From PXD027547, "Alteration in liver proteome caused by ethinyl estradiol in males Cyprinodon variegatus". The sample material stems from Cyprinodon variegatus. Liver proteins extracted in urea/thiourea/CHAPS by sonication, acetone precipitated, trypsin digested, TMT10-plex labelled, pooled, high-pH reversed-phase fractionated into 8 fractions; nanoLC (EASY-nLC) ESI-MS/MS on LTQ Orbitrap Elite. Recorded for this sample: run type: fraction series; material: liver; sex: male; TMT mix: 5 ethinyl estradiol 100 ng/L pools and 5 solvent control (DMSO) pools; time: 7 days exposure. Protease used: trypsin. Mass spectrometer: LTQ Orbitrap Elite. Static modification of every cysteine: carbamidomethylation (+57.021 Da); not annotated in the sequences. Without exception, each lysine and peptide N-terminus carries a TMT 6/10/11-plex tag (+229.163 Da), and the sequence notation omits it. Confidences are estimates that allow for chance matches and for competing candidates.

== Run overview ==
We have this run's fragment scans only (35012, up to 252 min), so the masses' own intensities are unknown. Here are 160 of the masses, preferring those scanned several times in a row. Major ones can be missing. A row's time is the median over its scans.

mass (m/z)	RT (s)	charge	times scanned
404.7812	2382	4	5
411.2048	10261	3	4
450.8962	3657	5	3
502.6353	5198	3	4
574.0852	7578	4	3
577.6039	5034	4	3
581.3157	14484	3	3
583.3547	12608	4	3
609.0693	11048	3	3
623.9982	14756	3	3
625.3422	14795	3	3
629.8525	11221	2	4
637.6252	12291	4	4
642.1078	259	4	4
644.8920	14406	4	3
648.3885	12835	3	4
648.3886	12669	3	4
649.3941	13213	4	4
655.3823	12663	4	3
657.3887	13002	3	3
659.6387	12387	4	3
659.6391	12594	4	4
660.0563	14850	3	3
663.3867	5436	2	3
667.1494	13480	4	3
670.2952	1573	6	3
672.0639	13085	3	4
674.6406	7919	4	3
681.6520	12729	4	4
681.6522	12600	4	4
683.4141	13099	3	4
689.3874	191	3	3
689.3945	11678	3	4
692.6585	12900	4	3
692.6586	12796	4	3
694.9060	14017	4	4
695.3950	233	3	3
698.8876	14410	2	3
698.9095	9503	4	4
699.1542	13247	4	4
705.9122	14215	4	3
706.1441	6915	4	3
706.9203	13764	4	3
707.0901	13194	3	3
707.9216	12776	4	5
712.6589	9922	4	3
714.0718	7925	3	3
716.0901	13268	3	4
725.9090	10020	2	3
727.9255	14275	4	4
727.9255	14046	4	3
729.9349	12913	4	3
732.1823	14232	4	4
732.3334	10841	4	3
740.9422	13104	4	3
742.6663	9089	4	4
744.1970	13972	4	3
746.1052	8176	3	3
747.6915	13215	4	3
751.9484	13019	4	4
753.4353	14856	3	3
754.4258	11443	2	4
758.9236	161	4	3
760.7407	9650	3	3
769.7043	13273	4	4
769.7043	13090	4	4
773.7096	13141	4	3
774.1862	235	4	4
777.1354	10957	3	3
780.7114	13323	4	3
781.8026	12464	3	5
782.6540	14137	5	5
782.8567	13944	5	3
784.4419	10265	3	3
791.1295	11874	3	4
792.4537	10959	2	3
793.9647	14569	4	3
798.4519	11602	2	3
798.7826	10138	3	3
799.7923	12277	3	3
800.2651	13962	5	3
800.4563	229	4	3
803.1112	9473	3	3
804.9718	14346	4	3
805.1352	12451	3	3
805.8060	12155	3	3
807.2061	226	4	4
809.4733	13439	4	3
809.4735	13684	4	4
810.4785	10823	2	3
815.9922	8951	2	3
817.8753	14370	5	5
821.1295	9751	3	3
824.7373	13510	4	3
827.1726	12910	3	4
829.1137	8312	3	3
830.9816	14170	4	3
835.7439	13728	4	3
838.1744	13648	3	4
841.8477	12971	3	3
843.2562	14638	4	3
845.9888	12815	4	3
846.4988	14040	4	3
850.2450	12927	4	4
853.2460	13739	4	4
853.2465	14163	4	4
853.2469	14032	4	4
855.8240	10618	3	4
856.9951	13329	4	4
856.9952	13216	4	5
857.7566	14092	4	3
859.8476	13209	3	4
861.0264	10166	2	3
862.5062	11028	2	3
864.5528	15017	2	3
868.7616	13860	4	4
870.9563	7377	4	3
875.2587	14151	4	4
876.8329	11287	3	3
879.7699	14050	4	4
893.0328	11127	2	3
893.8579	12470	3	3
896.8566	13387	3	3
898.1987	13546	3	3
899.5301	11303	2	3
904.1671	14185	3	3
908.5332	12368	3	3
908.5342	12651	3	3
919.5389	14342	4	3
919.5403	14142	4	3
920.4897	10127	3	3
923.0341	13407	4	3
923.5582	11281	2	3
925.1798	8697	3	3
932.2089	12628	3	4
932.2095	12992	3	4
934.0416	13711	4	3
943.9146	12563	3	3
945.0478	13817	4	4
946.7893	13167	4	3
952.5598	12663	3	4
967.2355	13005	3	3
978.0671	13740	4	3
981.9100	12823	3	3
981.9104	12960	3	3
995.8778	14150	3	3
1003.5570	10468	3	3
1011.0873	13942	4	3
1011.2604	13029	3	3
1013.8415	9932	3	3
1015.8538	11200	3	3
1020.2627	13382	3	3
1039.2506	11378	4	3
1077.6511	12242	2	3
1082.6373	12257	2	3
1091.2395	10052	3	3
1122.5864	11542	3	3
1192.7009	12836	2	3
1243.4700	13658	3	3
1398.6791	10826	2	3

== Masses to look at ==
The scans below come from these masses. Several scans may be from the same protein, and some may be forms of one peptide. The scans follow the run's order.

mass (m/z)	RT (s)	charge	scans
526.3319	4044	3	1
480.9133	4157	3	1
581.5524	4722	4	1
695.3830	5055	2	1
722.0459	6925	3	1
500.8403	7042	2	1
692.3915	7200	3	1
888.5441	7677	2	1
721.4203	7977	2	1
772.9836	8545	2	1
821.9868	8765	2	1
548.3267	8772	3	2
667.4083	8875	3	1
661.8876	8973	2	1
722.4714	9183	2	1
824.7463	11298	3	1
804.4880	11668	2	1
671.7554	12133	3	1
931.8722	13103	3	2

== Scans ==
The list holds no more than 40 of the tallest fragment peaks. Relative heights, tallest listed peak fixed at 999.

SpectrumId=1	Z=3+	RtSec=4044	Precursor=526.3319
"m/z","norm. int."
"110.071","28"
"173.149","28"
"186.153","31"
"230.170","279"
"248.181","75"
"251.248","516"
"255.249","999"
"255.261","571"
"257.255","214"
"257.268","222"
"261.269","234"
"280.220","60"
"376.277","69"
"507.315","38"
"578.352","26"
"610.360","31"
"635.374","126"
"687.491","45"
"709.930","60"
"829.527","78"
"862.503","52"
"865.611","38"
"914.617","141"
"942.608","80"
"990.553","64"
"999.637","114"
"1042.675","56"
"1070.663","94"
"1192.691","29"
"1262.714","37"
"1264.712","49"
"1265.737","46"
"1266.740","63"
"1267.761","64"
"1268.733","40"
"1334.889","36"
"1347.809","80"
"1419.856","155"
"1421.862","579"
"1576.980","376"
Top candidate: KQGGLGAMK
Est. probability: 0.90
Protein: Peroxiredoxin-1 (A0A3Q2E4Z2)
Ion assignments: y_1+ = 376.277 | y_2+ = 507.315 | y_3+ = 578.352 | y_4+ = 635.374 | y_7+ = 862.503 | y_8+ = 990.553 | b_4+ = 829.527 | b_5+ = 942.608 | b_6+ = 999.637 | b_7+ = 1070.663 | a_2+ = 687.491 | a_5+ = 914.617 | a_7+ = 1042.675 | prec+ = 1576.980 | whole tag = 230.170

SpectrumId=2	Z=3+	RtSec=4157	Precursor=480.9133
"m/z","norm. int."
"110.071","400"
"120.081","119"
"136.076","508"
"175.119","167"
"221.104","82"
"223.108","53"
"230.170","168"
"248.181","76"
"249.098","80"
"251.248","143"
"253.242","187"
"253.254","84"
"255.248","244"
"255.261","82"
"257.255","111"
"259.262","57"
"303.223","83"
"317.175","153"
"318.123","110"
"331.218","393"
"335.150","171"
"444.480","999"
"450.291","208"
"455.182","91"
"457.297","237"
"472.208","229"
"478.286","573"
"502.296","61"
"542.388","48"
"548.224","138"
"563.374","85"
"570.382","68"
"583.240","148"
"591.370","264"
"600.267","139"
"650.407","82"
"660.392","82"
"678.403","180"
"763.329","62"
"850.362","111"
Top candidate: TFLSYQHCR
Est. probability: 0.99
Protein: Complement C3-like (A0A3Q2EAS2)
Ion assignments: y_1+ = 175.119 | y_2+ = 335.150 | y_3+ = 472.208 | y_4+ = 600.267 | y_5+ = 763.329 | y_6+ = 850.362 | b_1+ = 331.218 | b_2+ = 478.286 | b_3+ = 591.370 | b_4+ = 678.403 | y_2-NH3+ = 318.123 | y_3-NH3+ = 455.182 | y_4-NH3+ = 583.240 | b_4-H2O+ = 660.392 | a_1+ = 303.223 | a_2+ = 450.291 | a_3+ = 563.374 | a_4+ = 650.407 | imm H = 110.071 | imm F = 120.081 | imm Y = 136.076 | whole tag = 230.170

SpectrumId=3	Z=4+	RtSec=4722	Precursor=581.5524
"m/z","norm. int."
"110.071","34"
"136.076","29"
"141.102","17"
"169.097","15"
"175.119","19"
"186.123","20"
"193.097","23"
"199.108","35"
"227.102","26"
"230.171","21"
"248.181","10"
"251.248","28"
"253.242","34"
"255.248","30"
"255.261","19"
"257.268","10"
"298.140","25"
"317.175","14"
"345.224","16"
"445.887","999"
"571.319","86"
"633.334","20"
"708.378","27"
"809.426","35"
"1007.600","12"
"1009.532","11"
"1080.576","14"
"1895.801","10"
Top candidate: APSQAPMPHPAVDMVHGVPR
Est. probability: 0.30
Competing matches: DGQELAVADVTSPQTM(+15.99)LFR 0.15; none of these 0.55
Protein: VPS37A subunit of ESCRT-I (A0A3Q2EIK0), if the peptide is right
Ion assignments, assuming the first: y_1+ = 175.119 | y_3++ = 186.123 | y_10+ = 1080.576 | b_8+ = 1009.532 | imm H = 110.071 | whole tag = 230.171

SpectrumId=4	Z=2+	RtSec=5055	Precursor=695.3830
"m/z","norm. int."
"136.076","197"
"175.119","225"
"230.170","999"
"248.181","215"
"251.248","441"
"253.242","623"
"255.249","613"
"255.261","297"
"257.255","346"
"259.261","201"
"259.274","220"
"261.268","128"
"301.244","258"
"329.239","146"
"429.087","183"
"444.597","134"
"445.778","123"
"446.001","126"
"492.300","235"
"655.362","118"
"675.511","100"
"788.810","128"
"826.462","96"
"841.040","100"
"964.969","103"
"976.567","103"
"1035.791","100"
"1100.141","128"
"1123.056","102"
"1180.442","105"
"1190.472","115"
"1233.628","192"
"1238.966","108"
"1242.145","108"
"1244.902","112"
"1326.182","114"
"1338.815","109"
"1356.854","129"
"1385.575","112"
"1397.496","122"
Top candidate: VYYTTVTASR
Est. probability: 0.90
Protein: SH3 domain-binding glutamic acid-rich-like protein 3 (A0A3Q2D1Y2)
Ion assignments: y_1+ = 175.119 | b_1+ = 329.239 | b_2+ = 492.300 | b_3+ = 655.362 | a_1+ = 301.244 | imm Y = 136.076 | whole tag = 230.170

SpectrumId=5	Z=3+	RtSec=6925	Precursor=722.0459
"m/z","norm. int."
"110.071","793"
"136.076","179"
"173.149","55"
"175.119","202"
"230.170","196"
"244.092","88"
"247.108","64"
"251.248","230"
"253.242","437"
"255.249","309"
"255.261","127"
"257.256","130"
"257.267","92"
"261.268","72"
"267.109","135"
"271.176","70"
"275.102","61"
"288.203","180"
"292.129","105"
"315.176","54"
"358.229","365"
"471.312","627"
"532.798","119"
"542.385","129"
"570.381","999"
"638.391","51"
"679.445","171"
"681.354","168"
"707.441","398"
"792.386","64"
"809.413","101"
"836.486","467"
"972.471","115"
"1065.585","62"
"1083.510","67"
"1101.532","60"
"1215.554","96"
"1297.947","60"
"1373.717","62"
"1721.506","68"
Top candidate: QLVHELDQYQYTELR
Est. probability: 0.99
Protein: Proteasome activator complex subunit 1 (A0A3Q2CAW6)
Ion assignments: y_1+ = 175.119 | y_2+ = 288.203 | y_5+ = 681.354 | y_6+ = 809.413 | y_7+ = 972.471 | y_9+ = 1215.554 | b_1+ = 358.229 | b_2+ = 471.312 | b_3+ = 570.381 | b_4+ = 707.441 | b_5+ = 836.486 | b_7++ = 532.798 | y_2-NH3+ = 271.176 | y_6-NH3+ = 792.386 | y_8-NH3+ = 1083.510 | a_3+ = 542.385 | a_4+ = 679.445 | DQ internal = 244.092 | HE internal = 267.109 | QY internal = 292.129 | imm H = 110.071 | imm Y = 136.076 | whole tag = 230.170

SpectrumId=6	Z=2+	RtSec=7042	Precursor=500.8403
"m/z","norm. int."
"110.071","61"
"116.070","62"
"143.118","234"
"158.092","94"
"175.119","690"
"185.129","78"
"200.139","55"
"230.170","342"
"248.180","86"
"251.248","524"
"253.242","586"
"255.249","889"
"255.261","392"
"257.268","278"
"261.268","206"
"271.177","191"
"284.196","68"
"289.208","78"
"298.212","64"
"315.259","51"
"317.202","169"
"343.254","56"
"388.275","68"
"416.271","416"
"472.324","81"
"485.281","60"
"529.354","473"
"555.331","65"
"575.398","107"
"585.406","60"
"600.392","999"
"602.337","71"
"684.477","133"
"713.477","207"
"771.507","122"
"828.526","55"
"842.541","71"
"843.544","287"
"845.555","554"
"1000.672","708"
Top candidate: SVIALLR
Est. probability: 0.99
Protein: Ribulose-phosphate 3-epimerase (A0A3Q2DRM6)
Ion assignments: y_1+ = 175.119 | y_4+ = 472.324 | y_5+ = 585.406 | y_6+ = 684.477 | b_1+ = 317.202 | b_2+ = 416.271 | b_3+ = 529.354 | b_4+ = 600.392 | b_5+ = 713.477 | y_1-NH3+ = 158.092 | y_2-NH3+ = 271.177 | a_1+ = 289.208 | a_2+ = 388.275 | prec+ = 1000.672 | VIA internal = 284.196 | IAL internal = 298.212 | whole tag = 230.170

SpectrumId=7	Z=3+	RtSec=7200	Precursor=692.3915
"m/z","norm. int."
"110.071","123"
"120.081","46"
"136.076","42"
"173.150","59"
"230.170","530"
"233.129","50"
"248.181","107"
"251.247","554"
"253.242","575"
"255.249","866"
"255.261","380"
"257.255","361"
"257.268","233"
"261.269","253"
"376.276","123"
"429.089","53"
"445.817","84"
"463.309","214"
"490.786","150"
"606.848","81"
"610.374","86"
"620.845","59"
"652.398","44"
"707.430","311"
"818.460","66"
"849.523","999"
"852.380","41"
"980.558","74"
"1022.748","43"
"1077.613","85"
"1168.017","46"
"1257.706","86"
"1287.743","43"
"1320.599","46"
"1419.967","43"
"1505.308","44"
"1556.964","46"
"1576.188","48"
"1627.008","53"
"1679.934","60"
Top candidate: FKDMPYQPFSK
Est. probability: 0.99
Protein: Eukaryotic translation initiation factor 3 subunit D (EIF3D, A0A3Q2C8L4)
Ion assignments: y_1+ = 376.276 | y_2+ = 463.309 | y_3+ = 610.374 | y_4+ = 707.430 | b_3+ = 849.523 | b_4+ = 980.558 | b_4++ = 490.786 | b_5+ = 1077.613 | b_6++ = 620.845 | y_5-NH3+ = 818.460 | imm F = 120.081 | imm Y = 136.076 | whole tag = 230.170

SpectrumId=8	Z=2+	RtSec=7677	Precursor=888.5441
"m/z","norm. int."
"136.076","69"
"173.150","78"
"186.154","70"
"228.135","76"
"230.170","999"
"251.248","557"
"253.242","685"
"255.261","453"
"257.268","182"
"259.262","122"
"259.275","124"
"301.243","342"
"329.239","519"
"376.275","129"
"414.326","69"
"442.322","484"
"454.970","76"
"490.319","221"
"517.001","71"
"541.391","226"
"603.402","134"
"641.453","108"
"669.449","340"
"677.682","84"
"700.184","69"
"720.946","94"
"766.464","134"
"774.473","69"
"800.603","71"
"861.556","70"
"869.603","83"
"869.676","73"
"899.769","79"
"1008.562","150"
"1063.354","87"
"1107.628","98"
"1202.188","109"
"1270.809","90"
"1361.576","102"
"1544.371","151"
Top candidate: VLVQVGGQYLNK
Est. probability: 0.99
Protein: Complement C4B (Chido/Rodgers blood group) (A0A3Q2CHB6)
Ion assignments: y_1+ = 376.275 | y_2+ = 490.319 | y_3+ = 603.402 | y_4+ = 766.464 | y_7+ = 1008.562 | y_8+ = 1107.628 | b_1+ = 329.239 | b_2+ = 442.322 | b_3+ = 541.391 | b_4+ = 669.449 | a_1+ = 301.243 | a_2+ = 414.326 | a_4+ = 641.453 | imm Y = 136.076 | whole tag = 230.170

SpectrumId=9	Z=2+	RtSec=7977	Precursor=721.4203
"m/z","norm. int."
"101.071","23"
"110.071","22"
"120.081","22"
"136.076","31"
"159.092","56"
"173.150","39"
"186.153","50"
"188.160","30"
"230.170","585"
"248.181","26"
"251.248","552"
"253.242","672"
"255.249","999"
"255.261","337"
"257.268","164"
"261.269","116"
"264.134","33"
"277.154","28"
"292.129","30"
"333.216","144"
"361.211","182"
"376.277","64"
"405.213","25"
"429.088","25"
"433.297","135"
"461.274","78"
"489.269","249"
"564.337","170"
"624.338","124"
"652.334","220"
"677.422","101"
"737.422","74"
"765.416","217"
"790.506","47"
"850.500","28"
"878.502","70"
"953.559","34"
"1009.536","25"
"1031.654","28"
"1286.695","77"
Top candidate: MQYLIMGK
Est. probability: 0.99
Protein: Complement C4B (Chido/Rodgers blood group) (A0A3Q2CHB6)
Ion assignments: y_1+ = 376.277 | y_2+ = 433.297 | y_3+ = 564.337 | y_4+ = 677.422 | y_5+ = 790.506 | b_1+ = 361.211 | b_2+ = 489.269 | b_3+ = 652.334 | b_4+ = 765.416 | b_5+ = 878.502 | b_6+ = 1009.536 | a_1+ = 333.216 | a_2+ = 461.274 | a_3+ = 624.338 | a_4+ = 737.422 | a_5+ = 850.500 | QYL internal = 405.213 | imm Q = 101.071 | imm Y = 136.076 | whole tag = 230.170

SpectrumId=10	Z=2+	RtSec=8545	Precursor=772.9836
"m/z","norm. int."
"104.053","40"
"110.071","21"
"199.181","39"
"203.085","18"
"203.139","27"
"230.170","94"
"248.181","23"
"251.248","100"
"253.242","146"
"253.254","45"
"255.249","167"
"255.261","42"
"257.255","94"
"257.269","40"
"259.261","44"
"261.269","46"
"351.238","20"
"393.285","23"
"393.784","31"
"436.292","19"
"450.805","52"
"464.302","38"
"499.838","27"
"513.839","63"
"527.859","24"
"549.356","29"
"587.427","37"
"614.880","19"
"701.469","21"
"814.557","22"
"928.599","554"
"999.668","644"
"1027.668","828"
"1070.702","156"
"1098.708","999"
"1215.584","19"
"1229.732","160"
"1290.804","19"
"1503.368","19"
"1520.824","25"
Top candidate: KGGIGGVAMLLA
Est. probability: 0.99
Protein: ATP synthase membrane subunit f (A0A3Q2EA08)
Ion assignments: y_2+ = 203.139 | b_1+ = 587.427 | b_3+ = 701.469 | b_4+ = 814.557 | b_6+ = 928.599 | b_7+ = 1027.668 | b_8+ = 1098.708 | b_9+ = 1229.732 | a_7+ = 999.668 | a_8+ = 1070.702 | AM internal = 203.085 | imm M = 104.053 | whole tag = 230.170

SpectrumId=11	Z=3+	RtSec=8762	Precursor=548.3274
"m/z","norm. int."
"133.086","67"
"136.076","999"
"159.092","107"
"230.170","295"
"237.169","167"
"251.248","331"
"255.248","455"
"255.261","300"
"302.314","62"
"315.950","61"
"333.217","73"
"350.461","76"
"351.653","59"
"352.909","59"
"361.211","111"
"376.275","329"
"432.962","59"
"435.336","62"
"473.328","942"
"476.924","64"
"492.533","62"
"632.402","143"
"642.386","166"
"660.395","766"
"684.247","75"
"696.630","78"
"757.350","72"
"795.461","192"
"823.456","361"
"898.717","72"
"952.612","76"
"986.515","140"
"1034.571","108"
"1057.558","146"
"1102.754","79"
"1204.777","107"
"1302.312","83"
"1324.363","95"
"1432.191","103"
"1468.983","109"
Top candidate: MVSLYYAIPK
Est. probability: 0.99
Protein: Complement C3-like (A0A3Q2EAS2)
Ion assignments: y_1+ = 376.275 | y_2+ = 473.328 | y_2++ = 237.169 | b_1+ = 361.211 | b_4+ = 660.395 | b_5+ = 823.456 | b_6+ = 986.515 | b_7+ = 1057.558 | b_4-H2O+ = 642.386 | a_1+ = 333.217 | a_4+ = 632.402 | a_5+ = 795.461 | imm Y = 136.076 | whole tag = 230.170

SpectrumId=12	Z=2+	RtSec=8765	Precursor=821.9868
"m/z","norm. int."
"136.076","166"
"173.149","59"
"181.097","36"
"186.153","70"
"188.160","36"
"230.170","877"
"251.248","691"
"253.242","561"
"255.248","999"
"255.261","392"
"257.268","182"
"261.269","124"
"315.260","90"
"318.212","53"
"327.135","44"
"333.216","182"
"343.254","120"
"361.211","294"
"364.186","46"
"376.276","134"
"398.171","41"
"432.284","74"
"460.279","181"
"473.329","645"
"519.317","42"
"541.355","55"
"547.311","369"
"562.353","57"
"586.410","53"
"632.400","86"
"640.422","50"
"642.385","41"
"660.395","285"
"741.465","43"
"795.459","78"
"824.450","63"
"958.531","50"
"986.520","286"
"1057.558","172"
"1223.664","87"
The same neutral mass as scan 11, at another charge and at about the same time. Shared peaks include scan 11's b_1+, b_4+, b_6+, b_7+, y_1+ and y_2+.
Top candidate: MVSLYYAIPK
Est. probability: 0.99
Protein: Complement C3-like (A0A3Q2EAS2)
Ion assignments: y_1+ = 376.276 | y_2+ = 473.329 | y_3+ = 586.410 | b_1+ = 361.211 | b_2+ = 460.279 | b_3+ = 547.311 | b_4+ = 660.395 | b_6+ = 986.520 | b_7+ = 1057.558 | y_4-NH3+ = 640.422 | b_4-H2O+ = 642.385 | a_1+ = 333.216 | a_2+ = 432.284 | a_3+ = 519.317 | a_4+ = 632.400 | a_6+ = 958.531 | SLY internal = 364.186 | YYA internal = 398.171 | imm Y = 136.076 | whole tag = 230.170

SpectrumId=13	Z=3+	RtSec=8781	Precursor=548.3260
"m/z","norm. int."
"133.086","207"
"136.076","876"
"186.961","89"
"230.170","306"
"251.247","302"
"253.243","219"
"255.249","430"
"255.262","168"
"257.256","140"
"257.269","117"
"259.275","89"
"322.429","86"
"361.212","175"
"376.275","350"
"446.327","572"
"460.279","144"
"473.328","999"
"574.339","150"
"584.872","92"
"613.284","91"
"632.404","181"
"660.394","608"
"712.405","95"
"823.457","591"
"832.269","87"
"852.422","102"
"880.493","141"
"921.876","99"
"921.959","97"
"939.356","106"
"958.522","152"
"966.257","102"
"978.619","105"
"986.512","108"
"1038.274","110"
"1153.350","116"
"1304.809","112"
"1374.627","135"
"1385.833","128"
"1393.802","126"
Same neutral mass as scan 12, in a different charge state and at about the same time. The peaks in common include that scan's b_1+, b_2+, b_4+, b_6+, y_1+ and y_2+.
Top candidate: MVSLYYAIPK
Est. probability: 0.99
Protein: Complement C3-like (A0A3Q2EAS2)
Ion assignments: y_1+ = 376.275 | y_2+ = 473.328 | b_1+ = 361.212 | b_2+ = 460.279 | b_4+ = 660.394 | b_5+ = 823.457 | b_6+ = 986.512 | a_6+ = 958.522 | imm Y = 136.076 | whole tag = 230.170

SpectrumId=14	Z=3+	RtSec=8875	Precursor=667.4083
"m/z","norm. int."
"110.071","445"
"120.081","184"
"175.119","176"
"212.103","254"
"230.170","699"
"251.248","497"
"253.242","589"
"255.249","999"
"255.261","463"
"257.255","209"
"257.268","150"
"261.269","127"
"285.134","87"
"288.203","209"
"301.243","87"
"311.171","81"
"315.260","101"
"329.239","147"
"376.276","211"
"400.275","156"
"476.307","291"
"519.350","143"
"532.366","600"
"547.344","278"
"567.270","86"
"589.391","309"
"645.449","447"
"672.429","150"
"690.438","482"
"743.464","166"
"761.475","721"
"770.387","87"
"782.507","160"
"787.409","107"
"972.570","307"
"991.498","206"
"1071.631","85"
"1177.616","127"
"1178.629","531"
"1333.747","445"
Top candidate: VFITAPNVFHLGVK
Est. probability: 0.99
Protein: Complement C4B (Chido/Rodgers blood group) (A0A3Q2CHB6)
Ion assignments: y_1+ = 376.276 | y_3+ = 532.366 | y_4+ = 645.449 | y_5+ = 782.507 | b_1+ = 329.239 | b_2+ = 476.307 | b_3+ = 589.391 | b_4+ = 690.438 | b_5+ = 761.475 | b_7+ = 972.570 | b_8+ = 1071.631 | b_4-H2O+ = 672.429 | b_5-H2O+ = 743.464 | a_1+ = 301.243 | PN internal = 212.103 | FH internal = 285.134 | PNV internal = 311.171 | imm H = 110.071 | imm F = 120.081 | whole tag = 230.170

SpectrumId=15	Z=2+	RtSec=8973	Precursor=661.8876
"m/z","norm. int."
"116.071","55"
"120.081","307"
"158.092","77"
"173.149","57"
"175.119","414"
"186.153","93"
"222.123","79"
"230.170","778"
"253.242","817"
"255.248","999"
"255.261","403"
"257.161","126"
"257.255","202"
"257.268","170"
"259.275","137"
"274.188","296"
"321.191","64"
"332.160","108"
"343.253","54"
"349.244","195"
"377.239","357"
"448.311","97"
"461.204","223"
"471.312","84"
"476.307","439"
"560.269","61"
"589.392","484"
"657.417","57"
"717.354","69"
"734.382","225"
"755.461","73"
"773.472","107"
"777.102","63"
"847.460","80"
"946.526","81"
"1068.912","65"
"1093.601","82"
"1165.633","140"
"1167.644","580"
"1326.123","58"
Top candidate: FVLPSFEVR
Est. probability: 0.99
Protein: Complement C4B (Chido/Rodgers blood group) (A0A3Q2CHB6)
Ion assignments: y_1+ = 175.119 | y_2+ = 274.188 | y_6+ = 734.382 | y_7+ = 847.460 | y_8+ = 946.526 | b_1+ = 377.239 | b_2+ = 476.307 | b_3+ = 589.392 | b_5+ = 773.472 | y_1-NH3+ = 158.092 | y_2-NH3+ = 257.161 | y_6-NH3+ = 717.354 | b_5-H2O+ = 755.461 | a_1+ = 349.244 | a_2+ = 448.311 | PSF internal = 332.160 | PSFE internal = 461.204 | PSFEV internal = 560.269 | imm F = 120.081 | whole tag = 230.170

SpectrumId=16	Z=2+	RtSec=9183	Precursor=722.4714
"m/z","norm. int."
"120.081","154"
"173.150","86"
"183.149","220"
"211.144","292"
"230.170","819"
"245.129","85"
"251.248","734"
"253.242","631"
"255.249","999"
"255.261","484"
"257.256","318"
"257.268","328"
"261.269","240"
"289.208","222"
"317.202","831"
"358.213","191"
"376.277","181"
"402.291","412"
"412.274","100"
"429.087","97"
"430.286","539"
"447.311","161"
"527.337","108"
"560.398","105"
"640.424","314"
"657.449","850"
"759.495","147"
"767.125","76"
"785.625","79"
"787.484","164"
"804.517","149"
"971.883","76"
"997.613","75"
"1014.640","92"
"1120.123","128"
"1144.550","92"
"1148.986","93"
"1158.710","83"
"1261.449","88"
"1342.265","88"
Top candidate: SLPLFPLAK
Est. probability: 0.90
Ion assignments: y_1+ = 376.277 | y_2+ = 447.311 | y_3+ = 560.398 | y_4+ = 657.449 | y_5+ = 804.517 | y_7+ = 1014.640 | b_1+ = 317.202 | b_2+ = 430.286 | b_3+ = 527.337 | b_4+ = 640.424 | b_5+ = 787.484 | b_7+ = 997.613 | b_2-H2O+ = 412.274 | a_1+ = 289.208 | a_2+ = 402.291 | a_5+ = 759.495 | LP-CO internal = 183.149 | LP internal = 211.144 | FP internal = 245.129 | PLF internal = 358.213 | imm F = 120.081 | whole tag = 230.170

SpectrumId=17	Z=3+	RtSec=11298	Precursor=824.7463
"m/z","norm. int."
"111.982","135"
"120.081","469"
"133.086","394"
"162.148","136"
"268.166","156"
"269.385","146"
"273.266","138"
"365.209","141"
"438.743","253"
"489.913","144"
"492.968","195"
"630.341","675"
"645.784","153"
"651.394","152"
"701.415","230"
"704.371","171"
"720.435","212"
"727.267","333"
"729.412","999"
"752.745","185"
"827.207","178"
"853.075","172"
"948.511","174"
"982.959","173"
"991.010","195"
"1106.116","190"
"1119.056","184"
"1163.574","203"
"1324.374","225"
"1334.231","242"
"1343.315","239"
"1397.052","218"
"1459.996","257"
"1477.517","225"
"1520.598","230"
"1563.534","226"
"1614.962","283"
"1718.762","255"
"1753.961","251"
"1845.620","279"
Top candidate: TQGNVFATDAILATLMCCTR
Est. probability: 0.60
Competing matches: none of these 0.40
Protein: Eukaryotic translation initiation factor 3 subunit D (EIF3D, A0A3Q2C8L4), if the peptide is right
Ion assignments: y_5+ = 727.267 | b_4+ = 630.341 | b_5+ = 729.412 | b_9+ = 1163.574 | a_5+ = 701.415 | imm F = 120.081

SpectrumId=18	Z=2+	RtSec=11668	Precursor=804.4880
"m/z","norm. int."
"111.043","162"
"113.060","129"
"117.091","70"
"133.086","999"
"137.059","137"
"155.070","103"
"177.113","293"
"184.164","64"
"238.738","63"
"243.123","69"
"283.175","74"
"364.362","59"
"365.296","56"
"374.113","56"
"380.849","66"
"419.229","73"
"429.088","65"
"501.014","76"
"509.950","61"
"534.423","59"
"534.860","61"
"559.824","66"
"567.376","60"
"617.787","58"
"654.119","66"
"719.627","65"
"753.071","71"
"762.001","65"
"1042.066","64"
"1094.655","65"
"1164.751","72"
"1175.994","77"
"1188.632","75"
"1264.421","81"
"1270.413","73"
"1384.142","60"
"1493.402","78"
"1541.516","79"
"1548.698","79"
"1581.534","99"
Top candidate: no peptide assigned

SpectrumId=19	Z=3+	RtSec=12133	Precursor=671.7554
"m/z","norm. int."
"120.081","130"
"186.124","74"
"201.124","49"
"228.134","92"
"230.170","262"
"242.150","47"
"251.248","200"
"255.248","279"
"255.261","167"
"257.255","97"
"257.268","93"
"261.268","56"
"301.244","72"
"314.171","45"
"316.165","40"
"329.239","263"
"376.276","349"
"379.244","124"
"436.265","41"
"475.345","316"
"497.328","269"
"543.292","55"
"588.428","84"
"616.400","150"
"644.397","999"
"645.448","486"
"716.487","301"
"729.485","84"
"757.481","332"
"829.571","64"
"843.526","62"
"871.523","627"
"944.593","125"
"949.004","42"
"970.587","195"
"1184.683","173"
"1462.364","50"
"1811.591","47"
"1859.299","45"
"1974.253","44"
Top candidate: VPAFLNVVDIAGLVK
Est. probability: 0.99
Protein: Obg-like ATPase 1 (OLA1, A0A3Q2CCX4)
Ion assignments: y_1+ = 376.276 | y_2+ = 475.345 | y_3+ = 588.428 | y_4+ = 645.448 | y_5+ = 716.487 | y_6+ = 829.571 | y_7+ = 944.593 | b_1+ = 329.239 | b_3+ = 497.328 | b_4+ = 644.397 | b_5+ = 757.481 | b_6+ = 871.523 | b_7+ = 970.587 | b_9+ = 1184.683 | a_1+ = 301.244 | a_4+ = 616.400 | a_5+ = 729.485 | a_6+ = 843.526 | LN internal = 228.134 | IAG internal = 242.150 | VVD internal = 314.171 | PAF internal = 316.165 | PAFLN internal = 543.292 | imm F = 120.081 | whole tag = 230.170

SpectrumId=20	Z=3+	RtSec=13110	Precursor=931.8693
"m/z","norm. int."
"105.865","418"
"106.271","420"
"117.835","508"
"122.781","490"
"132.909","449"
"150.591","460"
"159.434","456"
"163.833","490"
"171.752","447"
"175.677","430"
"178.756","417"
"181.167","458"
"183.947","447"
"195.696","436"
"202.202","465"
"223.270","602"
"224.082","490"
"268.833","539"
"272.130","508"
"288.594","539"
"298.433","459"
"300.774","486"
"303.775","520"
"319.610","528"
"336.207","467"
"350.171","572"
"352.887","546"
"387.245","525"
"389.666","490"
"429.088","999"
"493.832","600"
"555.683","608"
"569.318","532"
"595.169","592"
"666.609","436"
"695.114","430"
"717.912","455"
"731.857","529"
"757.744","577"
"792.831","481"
Top candidate: unknown

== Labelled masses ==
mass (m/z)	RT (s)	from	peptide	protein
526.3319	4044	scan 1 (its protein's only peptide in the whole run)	KQGGLGAMK	Peroxiredoxin-1 (A0A3Q2E4Z2) (rests on one peptide)
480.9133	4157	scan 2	TFLSYQHCR	Complement C3-like (A0A3Q2EAS2)
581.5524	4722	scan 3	APSQAPMPHPAVDMVHGVPR (only a guess)	VPS37A subunit of ESCRT-I (A0A3Q2EIK0), if the peptide is right
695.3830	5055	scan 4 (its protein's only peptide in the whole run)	VYYTTVTASR	SH3 domain-binding glutamic acid-rich-like protein 3 (A0A3Q2D1Y2) (rests on one peptide)
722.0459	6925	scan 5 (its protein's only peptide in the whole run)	QLVHELDQYQYTELR	Proteasome activator complex subunit 1 (A0A3Q2CAW6) (rests on one peptide)
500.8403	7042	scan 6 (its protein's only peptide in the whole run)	SVIALLR	Ribulose-phosphate 3-epimerase (A0A3Q2DRM6) (rests on one peptide)
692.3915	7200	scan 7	FKDMPYQPFSK	EIF3D
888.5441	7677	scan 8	VLVQVGGQYLNK	Complement C4B (Chido/Rodgers blood group) (A0A3Q2CHB6)
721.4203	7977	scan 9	MQYLIMGK	Complement C4B (Chido/Rodgers blood group) (A0A3Q2CHB6)
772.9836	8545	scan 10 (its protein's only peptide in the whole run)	KGGIGGVAMLLA	ATP synthase membrane subunit f (A0A3Q2EA08) (rests on one peptide)
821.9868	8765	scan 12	MVSLYYAIPK	Complement C3-like (A0A3Q2EAS2)
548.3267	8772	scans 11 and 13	MVSLYYAIPK	Complement C3-like (A0A3Q2EAS2)
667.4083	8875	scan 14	VFITAPNVFHLGVK	Complement C4B (Chido/Rodgers blood group) (A0A3Q2CHB6)
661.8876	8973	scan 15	FVLPSFEVR	Complement C4B (Chido/Rodgers blood group) (A0A3Q2CHB6)
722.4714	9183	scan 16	SLPLFPLAK	-
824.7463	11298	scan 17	TQGNVFATDAILATLMCCTR (uncertain)	EIF3D, if the peptide is right
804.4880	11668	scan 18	unlabelled	-
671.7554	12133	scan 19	VPAFLNVVDIAGLVK	OLA1
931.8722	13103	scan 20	unlabelled	-

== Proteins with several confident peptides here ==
- Scans 2, 11, 12 and 13: 2 peptides of Complement C3-like (A0A3Q2EAS2). These scans cover residues 1332-1341 and 1571-1579 of its 1653 residues.
- Scans 8, 9, 14 and 15: 4 peptides of Complement C4B (Chido/Rodgers blood group) (A0A3Q2CHB6). These scans cover residues 29-42, 45-56, 227-235 and 1628-1635 of its 1691 residues.